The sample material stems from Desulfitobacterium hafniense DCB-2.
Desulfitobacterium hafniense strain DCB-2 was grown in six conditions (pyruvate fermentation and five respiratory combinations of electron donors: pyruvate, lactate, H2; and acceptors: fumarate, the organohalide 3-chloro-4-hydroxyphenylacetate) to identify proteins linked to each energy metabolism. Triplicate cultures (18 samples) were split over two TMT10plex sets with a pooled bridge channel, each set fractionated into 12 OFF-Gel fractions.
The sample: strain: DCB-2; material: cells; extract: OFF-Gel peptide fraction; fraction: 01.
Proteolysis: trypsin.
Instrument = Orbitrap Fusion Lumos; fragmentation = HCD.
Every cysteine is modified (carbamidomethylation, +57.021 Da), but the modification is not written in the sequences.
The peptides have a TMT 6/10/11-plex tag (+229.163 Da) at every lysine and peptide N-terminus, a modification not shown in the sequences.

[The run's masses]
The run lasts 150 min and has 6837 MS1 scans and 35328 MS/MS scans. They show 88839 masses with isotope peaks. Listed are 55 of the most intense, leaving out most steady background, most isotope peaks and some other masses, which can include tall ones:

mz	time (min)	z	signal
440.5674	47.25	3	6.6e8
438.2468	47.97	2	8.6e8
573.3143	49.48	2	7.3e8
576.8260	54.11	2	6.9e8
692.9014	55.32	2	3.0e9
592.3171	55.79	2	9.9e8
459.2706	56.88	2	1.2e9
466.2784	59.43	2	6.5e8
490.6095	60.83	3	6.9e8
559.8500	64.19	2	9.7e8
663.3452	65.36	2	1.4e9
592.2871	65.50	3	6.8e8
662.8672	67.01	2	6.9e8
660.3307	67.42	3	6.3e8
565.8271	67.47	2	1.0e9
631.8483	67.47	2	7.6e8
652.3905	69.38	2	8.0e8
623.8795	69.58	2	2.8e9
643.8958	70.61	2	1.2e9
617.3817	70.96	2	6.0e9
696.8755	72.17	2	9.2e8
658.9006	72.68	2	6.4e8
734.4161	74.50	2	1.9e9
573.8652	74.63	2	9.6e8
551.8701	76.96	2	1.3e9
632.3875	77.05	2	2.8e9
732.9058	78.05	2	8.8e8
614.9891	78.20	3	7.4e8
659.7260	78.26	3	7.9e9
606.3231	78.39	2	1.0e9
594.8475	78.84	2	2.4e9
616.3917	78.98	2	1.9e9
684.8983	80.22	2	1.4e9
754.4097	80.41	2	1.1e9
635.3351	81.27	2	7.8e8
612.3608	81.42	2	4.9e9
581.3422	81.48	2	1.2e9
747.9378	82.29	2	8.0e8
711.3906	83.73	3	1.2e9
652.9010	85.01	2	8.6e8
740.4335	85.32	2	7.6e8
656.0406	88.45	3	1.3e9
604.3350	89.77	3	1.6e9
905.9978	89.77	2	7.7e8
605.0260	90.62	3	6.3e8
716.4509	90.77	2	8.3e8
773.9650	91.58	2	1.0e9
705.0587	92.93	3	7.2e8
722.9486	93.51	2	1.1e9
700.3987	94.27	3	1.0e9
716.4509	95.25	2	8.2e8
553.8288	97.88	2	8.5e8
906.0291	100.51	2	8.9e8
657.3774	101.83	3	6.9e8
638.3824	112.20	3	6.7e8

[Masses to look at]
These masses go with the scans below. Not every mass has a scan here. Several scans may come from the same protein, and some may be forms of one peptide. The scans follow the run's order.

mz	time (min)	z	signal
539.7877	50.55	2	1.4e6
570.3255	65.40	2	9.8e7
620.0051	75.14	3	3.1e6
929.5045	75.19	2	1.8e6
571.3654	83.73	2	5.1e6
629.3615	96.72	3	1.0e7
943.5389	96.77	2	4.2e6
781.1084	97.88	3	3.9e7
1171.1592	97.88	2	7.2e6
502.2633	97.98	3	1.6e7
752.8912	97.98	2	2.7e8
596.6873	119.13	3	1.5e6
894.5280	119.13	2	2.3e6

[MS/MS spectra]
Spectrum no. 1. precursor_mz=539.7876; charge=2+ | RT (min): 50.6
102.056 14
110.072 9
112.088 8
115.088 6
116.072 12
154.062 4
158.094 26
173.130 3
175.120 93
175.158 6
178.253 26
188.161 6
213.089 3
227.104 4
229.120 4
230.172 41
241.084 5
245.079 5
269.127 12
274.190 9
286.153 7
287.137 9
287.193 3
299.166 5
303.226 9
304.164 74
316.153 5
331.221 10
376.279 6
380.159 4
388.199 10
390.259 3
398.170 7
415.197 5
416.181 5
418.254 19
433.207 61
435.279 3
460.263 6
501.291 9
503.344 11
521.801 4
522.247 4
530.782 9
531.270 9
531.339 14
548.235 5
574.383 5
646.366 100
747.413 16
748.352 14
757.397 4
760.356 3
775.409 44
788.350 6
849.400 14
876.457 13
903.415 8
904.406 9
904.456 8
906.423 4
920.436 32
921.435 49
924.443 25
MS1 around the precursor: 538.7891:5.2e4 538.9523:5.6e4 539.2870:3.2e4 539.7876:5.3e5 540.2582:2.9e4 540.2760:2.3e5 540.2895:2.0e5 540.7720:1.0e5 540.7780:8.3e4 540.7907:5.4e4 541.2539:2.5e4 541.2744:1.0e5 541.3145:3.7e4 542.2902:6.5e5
Best candidate: TSLDEER (confidence 99%)
Protein: Orotidine 5'-phosphate decarboxylase (pyrF, B8FT07)
Peak labels: y1 175.120, y2 304.164, y3 433.207, y4 548.235, y6 748.352, b1 331.221, b2 418.254, b3 531.339, b4 646.366, b5 775.409, b6 904.456, y1-NH3 158.094, y2-H2O 286.153, y2-NH3 287.137, y3-H2O 415.197, y3-NH3 416.181, b5-H2O 757.397, a1 303.226, a2 390.259, a3 503.344, a5 747.413, a6 876.457, p-H2O++ 530.782, p-NH3++ 531.270, internal LD 229.120, internal DE 245.079, internal SLD 316.153, imm(E) 102.056, imm(R-NH3) 112.088, whole tag 230.172

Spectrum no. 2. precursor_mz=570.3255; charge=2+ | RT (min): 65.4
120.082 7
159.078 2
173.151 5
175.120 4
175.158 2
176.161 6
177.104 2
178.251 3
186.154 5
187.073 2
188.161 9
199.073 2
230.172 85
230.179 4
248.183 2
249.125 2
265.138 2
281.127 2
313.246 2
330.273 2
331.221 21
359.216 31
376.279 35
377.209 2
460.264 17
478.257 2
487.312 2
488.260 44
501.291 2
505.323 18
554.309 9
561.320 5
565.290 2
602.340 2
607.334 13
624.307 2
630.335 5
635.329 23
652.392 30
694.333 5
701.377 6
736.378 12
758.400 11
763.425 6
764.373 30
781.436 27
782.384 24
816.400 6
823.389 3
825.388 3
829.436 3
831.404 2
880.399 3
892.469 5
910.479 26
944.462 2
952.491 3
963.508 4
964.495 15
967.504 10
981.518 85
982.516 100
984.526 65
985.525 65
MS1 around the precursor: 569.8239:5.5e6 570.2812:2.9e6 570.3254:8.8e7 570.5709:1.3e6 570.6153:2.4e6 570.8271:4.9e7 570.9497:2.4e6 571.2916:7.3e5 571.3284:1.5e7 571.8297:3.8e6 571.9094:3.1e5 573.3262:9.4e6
Best candidate: unknown

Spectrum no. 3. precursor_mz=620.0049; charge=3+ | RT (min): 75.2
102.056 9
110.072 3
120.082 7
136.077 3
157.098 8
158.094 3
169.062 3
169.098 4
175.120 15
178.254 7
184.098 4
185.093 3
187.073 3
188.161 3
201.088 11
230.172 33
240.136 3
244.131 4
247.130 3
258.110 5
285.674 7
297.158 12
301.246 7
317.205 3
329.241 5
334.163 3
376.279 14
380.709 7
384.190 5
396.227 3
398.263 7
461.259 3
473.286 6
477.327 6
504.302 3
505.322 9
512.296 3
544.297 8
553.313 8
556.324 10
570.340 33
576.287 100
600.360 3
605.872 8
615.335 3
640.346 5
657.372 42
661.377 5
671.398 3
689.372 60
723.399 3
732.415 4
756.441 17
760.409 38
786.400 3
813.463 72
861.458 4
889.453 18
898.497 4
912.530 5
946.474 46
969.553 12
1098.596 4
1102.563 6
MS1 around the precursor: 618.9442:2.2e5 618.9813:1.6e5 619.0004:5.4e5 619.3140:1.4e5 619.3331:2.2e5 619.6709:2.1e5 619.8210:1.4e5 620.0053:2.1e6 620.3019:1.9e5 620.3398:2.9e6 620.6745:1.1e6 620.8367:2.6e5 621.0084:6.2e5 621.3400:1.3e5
Best candidate: SSGDIAEGVGVSPAQVR (confidence 99%)
Protein: Redox-sensing transcriptional repressor Rex (rex, B8FVF9)
Peak labels: y1 175.120, y4 473.286, y5 570.340, y5++ 285.674, y6 657.372, y7 756.441, y8 813.463, y9 912.530, y10 969.553, y11 1098.596, b1 317.205, b3 461.259, b4 576.287, b5 689.372, b6 760.409, b7 889.453, b8 946.474, b10 1102.563, y1-NH3 158.094, y5-NH3 553.313, y6-NH3 640.346, a5 661.377, a6 732.415, a7 861.458, internal GV 157.098, internal EG-H2O 169.062, internal PA 169.098, internal SP 185.093, internal EG 187.073, internal AE 201.088, internal GVS 244.131, internal AEG 258.110, internal PAQ 297.158, internal SPAQ 384.190, internal PAQV 396.227, imm(E) 102.056, whole tag 230.172

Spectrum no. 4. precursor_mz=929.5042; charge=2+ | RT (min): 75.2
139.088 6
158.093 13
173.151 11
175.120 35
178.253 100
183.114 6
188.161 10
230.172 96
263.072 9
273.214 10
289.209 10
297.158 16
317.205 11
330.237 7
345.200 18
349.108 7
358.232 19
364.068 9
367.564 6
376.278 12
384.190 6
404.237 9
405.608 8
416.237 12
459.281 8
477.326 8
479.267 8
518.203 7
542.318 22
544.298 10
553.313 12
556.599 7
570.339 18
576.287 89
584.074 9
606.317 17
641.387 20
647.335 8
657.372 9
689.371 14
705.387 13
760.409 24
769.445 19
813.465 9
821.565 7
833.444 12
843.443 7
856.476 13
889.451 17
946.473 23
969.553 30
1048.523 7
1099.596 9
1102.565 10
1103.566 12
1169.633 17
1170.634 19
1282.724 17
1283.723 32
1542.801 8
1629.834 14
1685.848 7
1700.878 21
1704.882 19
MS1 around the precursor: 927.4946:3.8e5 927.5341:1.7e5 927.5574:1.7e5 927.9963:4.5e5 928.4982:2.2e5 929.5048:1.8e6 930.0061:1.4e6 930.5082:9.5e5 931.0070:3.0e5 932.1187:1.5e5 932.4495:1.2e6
The same neutral mass as scan 3, at another charge and at about the same time. Shared peaks include scan 3's b7, b8, b10, y1, y5, y6, y8 and y10.
Best candidate: SSGDIAEGVGVSPAQVR (confidence 99%)
Protein: Redox-sensing transcriptional repressor Rex (rex, B8FVF9)
Peak labels: y1 175.120, y5 570.339, y6 657.372, y8 813.465, y10 969.553, y12 1169.633, y13 1282.724, b1 317.205, b2 404.237, b4 576.287, b5 689.371, b6 760.409, b7 889.451, b8 946.473, b10 1102.565, y1-NH3 158.093, y5-NH3 553.313, a1 289.209, internal PAQ 297.158, internal SPAQ 384.190, whole tag 230.172, b10 isotope 1103.566, y12 isotope 1170.634

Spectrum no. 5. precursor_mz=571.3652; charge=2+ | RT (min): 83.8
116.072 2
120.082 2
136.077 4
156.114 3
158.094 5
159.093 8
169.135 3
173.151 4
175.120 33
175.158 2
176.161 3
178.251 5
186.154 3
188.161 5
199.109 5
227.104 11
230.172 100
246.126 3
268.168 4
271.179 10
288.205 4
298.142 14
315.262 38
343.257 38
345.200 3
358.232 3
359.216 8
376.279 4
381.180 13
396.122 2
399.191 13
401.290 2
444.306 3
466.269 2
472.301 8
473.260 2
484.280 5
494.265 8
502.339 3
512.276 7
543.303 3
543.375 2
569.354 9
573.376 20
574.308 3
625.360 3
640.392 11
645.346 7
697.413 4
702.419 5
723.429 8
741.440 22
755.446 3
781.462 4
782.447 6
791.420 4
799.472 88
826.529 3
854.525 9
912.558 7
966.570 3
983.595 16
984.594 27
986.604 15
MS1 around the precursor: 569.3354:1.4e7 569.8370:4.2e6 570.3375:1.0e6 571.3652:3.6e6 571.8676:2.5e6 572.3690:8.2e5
Best candidate: IPEATIIR (confidence 99%)
Protein: Redox-sensing transcriptional repressor Rex (rex, B8FVF9)
Peak labels: y1 175.120, y2 288.205, y3 401.290, y4 502.339, y5 573.376, y6 702.419, y7 799.472, b1 343.257, b3 569.354, b4 640.392, b5 741.440, b6 854.525, y1-NH3 158.094, y2-NH3 271.179, y7-H2O 781.462, y7-NH3 782.447, b5-H2O 723.429, a1 315.262, a6 826.529, internal PE-CO 199.109, internal PE 227.104, internal PEA 298.142, internal PEAT 399.191, internal PEATI 512.276, internal PEATII 625.360, whole tag 230.172

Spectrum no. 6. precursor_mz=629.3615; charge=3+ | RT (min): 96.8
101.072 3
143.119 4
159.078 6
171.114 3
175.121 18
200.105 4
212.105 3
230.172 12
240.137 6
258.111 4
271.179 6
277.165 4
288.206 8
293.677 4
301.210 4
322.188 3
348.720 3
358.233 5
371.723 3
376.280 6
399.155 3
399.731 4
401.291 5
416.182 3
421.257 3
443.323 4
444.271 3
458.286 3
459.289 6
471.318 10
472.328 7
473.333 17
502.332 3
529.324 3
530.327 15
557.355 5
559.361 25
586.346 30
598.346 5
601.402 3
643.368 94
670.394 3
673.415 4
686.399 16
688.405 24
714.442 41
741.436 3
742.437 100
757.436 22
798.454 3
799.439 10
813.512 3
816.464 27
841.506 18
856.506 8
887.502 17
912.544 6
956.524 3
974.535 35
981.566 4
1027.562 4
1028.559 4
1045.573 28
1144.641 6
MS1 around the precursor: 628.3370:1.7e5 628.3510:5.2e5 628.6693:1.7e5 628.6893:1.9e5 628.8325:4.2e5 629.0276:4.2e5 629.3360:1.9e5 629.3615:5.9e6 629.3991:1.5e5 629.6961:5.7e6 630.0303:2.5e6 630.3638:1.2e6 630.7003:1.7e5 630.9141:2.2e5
Best candidate: AGIDGVVASAQESAILR (confidence 99%)
Protein: Orotidine 5'-phosphate decarboxylase (pyrF, B8FT07)
Peak labels: y1 175.121, y2 288.206, y3 401.291, y4 472.328, y5 559.361, y6 688.405, y7 816.464, y8 887.502, y9 974.535, y10 1045.573, y11 1144.641, b1 301.210, b2 358.233, b3 471.318, b4 586.346, b5 643.368, b6 742.437, b7 841.506, b8 912.544, y2-NH3 271.179, y6-H2O 670.394, y7-H2O 798.454, y7-NH3 799.439, y7-H2O++ 399.731, y9-H2O 956.524, y10-H2O 1027.562, b9-H2O 981.566, a3 443.323, a6 714.442, a7 813.512, internal GI-CO 143.119, internal AS 159.078, internal GI 171.114, internal AQ 200.105, internal QE 258.111, internal SAQE 416.182, imm(Q) 101.072, whole tag 230.172, y10-H2O isotope 1028.559

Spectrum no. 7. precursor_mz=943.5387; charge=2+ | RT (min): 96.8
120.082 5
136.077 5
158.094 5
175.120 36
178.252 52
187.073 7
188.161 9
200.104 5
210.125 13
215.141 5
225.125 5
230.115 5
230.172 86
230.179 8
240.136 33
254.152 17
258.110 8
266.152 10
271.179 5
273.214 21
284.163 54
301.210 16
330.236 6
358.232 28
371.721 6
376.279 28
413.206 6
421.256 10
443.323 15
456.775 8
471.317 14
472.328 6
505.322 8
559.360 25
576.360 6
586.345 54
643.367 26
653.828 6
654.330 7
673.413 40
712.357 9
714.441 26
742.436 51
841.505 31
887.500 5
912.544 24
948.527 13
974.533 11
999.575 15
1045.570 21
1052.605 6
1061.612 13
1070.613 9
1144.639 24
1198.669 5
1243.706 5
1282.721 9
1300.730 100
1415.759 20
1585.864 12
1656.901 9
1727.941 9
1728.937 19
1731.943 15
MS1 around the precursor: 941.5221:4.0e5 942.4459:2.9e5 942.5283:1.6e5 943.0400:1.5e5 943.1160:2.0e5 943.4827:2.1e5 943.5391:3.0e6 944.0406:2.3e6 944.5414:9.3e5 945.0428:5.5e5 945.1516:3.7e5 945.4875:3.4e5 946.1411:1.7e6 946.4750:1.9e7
The same neutral mass as scan 6, at another charge and at about the same time. The peaks in common include that scan's b8, y1, y4, y5, y8, y9, y10 and y11.
Best candidate: AGIDGVVASAQESAILR (confidence 99%)
Protein: Orotidine 5'-phosphate decarboxylase (pyrF, B8FT07)
Peak labels: y1 175.120, y4 472.328, y5 559.360, y8 887.500, y9 974.533, y10 1045.570, y11 1144.639, y12 1243.706, y13 1300.730, y14 1415.759, y16 1585.864, b1 301.210, b2 358.232, b3 471.317, b4 586.345, b5 643.367, b6 742.436, b7 841.505, b8 912.544, b9 999.575, b10 1070.613, b11 1198.669, y1-NH3 158.094, y2-NH3 271.179, y13-H2O 1282.721, b10-H2O 1052.605, a1 273.214, a2 330.236, a3 443.323, a6 714.441, internal AQ 200.104, internal ASA 230.115, internal QE 258.110, whole tag 230.172

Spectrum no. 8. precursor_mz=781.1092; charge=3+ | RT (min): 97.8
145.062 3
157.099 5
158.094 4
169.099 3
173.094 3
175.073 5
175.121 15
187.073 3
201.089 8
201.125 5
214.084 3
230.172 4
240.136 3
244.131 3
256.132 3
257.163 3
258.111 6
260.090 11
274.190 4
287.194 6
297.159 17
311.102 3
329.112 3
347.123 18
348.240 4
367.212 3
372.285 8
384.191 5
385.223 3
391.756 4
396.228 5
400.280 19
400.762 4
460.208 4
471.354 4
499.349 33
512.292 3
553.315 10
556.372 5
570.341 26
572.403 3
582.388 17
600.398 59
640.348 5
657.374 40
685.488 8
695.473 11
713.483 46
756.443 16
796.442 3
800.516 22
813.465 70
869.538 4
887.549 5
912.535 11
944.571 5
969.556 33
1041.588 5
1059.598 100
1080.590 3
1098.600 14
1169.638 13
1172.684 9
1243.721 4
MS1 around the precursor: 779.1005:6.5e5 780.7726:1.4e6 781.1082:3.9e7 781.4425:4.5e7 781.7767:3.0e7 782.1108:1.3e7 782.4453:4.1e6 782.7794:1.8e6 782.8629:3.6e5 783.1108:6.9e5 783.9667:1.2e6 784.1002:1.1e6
Against scan 4, this peptide measures about 483.31 Da heavier. Recurring here: that scan's y1, y5, y6, y8, y10 and y12. Moved by the same mass: scan 4's b1 to 800.516 (b6 here), b2 to 887.549 (b7 here), b4 to 1059.598 (b9 here), b5 to 1172.684 (b10 here), b6 to 1243.721 (b11 here).
Best candidate: GIVTISSGDIAEGVGVSPAQVR (confidence 99%)
Protein: Redox-sensing transcriptional repressor Rex (rex, B8FVF9)
Peak labels: y1 175.121, y2 274.190, y5 570.341, y6 657.374, y7 756.443, y8 813.465, y9 912.535, y10 969.556, y11 1098.600, y12 1169.638, b1 287.194, b2 400.280, b3 499.349, b4 600.398, b5 713.483, b6 800.516, b7 887.549, b8 944.571, b9 1059.598, b10 1172.684, b11 1243.721, y1-NH3 158.094, y2-NH3 257.163, y3-NH3 385.223, y5-NH3 553.315, y6-NH3 640.348, y8-NH3 796.442, y11-H2O 1080.590, b4-H2O 582.388, b5-H2O 695.473, b7-H2O 869.538, b9-H2O 1041.588, a2 372.285, a3 471.354, a4 572.403, a5 685.488, internal SG 145.062, internal GV 157.099, internal PA 169.099, internal AE-CO 173.094, internal SS 175.073, internal EG 187.073, internal AE 201.089, internal VT 201.125, internal GVS 244.131, internal SPA 256.132, internal AEG 258.111, internal SGD 260.090, internal PAQ 297.159, internal SSGD 347.123, internal SPAQ 384.191, internal PAQV 396.228, whole tag 230.172

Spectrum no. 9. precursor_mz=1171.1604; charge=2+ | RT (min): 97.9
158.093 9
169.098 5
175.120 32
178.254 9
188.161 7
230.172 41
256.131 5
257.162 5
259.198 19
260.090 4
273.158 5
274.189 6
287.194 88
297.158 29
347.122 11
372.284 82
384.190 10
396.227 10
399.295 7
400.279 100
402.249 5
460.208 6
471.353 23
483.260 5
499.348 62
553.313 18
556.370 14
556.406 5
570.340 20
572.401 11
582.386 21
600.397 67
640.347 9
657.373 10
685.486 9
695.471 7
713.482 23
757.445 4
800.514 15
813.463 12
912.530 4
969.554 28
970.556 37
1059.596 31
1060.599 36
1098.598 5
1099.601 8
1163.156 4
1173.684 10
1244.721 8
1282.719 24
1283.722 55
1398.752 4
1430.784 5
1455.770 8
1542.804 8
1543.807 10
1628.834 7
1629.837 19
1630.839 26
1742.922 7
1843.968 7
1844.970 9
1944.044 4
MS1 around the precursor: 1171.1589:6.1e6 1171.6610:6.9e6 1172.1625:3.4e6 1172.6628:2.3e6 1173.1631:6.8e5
Same neutral mass as scan 8, at another charge and at about the same time. The peaks in common include that scan's y1, y2, y5, y6, y8, y9, y10 and y11.
Best candidate: GIVTISSGDIAEGVGVSPAQVR (confidence 99%)
Protein: Redox-sensing transcriptional repressor Rex (rex, B8FVF9)
Peak labels: y1 175.120, y2 274.189, y3 402.249, y5 570.340, y6 657.373, y8 813.463, y9 912.530, y10 969.554, y11 1098.598, y13 1282.719, y17 1628.834, b1 287.194, b2 400.279, b3 499.348, b4 600.397, b5 713.482, b6 800.514, b9 1059.596, y1-NH3 158.093, y2-NH3 257.162, y5-NH3 553.313, y6-NH3 640.347, b4-H2O 582.386, b5-H2O 695.471, a1 259.198, a2 372.284, a3 471.353, a4 572.401, a5 685.486, internal PA 169.098, internal SPA 256.131, internal SGD 260.090, internal PAQ 297.158, internal SSGD 347.122, internal SPAQ 384.190, internal PAQV 396.227, whole tag 230.172, b9 isotope 1060.599

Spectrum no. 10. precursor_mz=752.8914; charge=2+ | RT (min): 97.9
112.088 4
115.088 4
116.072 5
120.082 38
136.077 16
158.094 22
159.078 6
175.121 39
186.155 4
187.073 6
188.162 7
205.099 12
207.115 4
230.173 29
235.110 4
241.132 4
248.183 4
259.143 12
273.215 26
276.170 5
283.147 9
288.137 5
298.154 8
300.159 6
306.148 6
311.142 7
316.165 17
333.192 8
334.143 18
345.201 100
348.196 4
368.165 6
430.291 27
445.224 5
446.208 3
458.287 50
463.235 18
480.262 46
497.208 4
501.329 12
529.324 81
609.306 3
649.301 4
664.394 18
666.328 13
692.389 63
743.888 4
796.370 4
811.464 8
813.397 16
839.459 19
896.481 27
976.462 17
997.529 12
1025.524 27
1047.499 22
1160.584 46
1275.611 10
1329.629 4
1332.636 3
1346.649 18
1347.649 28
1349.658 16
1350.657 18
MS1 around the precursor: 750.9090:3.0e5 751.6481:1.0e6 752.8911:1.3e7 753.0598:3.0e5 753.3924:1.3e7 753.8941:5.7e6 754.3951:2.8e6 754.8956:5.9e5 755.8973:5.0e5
Best candidate: DLAYFGEFGTR (confidence 99%)
Protein: Redox-sensing transcriptional repressor Rex (rex, B8FVF9)
Peak labels: y1 175.121, y2 276.170, y3 333.192, y4 480.262, y5 609.306, y6 666.328, y7 813.397, y8 976.462, y9 1047.499, y10 1160.584, b1 345.201, b2 458.287, b3 529.324, b4 692.389, b5 839.459, b6 896.481, b7 1025.524, y1-NH3 158.094, y2-NH3 259.143, y3-NH3 316.165, y4-NH3 463.235, y6-NH3 649.301, y7-NH3 796.370, a2 430.291, a3 501.329, a4 664.394, a5 811.464, a7 997.529, p-H2O++ 743.888, internal GT 159.078, internal GE 187.073, internal FG 205.099, internal AY-CO 207.115, internal AY 235.110, internal YF-CO 283.147, internal FGT-H2O 288.137, internal FGT 306.148, internal YF 311.142, internal FGE 334.143, internal LAY 348.196, internal YFG 368.165, internal YFGE 497.208, imm(R-NH3) 112.088, imm(F) 120.082, imm(Y) 136.077, whole tag 230.173

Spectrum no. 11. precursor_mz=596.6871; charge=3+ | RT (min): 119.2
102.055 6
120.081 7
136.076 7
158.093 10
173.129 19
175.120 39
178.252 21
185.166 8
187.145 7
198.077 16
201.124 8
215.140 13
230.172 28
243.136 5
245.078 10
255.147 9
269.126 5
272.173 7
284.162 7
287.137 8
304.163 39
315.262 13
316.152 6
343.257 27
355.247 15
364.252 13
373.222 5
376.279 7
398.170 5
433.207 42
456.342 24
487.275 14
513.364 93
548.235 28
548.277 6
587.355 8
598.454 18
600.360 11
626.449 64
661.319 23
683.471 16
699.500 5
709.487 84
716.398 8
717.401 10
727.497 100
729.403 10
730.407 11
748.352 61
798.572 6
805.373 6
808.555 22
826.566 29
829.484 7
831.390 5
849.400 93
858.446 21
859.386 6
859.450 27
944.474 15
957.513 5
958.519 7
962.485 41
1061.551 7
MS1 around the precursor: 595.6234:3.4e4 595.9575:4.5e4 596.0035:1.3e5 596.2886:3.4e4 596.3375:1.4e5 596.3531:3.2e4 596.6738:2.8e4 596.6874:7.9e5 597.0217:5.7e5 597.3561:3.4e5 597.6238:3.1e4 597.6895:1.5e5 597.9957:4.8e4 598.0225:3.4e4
Relative to scan 1, the neutral mass is about 709.48 Da heavier. Recurring here: that scan's y1, y2, y3, y4 and y6.
Best candidate: IIGITVLTSLDEER (confidence 99%)
Protein: Orotidine 5'-phosphate decarboxylase (pyrF, B8FT07)
Peak labels: y1 175.120, y2 304.163, y3 433.207, y4 548.235, y5 661.319, y6 748.352, y7 849.400, y8 962.485, y9 1061.551, b1 343.257, b2 456.342, b3 513.364, b4 626.449, b5 727.497, b6 826.566, y1-NH3 158.093, y2-NH3 287.137, y7-H2O 831.390, y8-H2O 944.474, b5-H2O 709.487, b6-H2O 808.555, a1 315.262, a4 598.454, a5 699.500, a6 798.572, internal TV-CO 173.129, internal IT-CO 187.145, internal TV 201.124, internal IT 215.140, internal DE 245.078, internal SLD 316.152, imm(E) 102.055, whole tag 230.172

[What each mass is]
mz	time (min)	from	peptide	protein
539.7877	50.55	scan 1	TSLDEER	pyrF
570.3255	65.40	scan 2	unlabelled	-
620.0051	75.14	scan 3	SSGDIAEGVGVSPAQVR	rex
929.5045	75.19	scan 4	SSGDIAEGVGVSPAQVR	rex
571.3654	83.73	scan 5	IPEATIIR	rex
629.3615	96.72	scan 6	AGIDGVVASAQESAILR	pyrF
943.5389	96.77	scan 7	AGIDGVVASAQESAILR	pyrF
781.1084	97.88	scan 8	GIVTISSGDIAEGVGVSPAQVR	rex
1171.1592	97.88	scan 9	GIVTISSGDIAEGVGVSPAQVR	rex
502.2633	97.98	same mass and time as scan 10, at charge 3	DLAYFGEFGTR	rex
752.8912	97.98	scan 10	DLAYFGEFGTR	rex
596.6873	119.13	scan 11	IIGITVLTSLDEER	pyrF
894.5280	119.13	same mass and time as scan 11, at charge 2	IIGITVLTSLDEER	pyrF

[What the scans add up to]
- Scans 1, 6, 7 and 11: 3 peptides of Orotidine 5'-phosphate decarboxylase (pyrF, B8FT07). These scans cover residues 126-139 and 164-180 of its 242 residues.
- Scans 3, 4, 5, 8, 9 and 10: 4 peptides of Redox-sensing transcriptional repressor Rex (rex, B8FVF9). These scans cover residues 6-13, 28-49 and 51-61 of its 210 residues.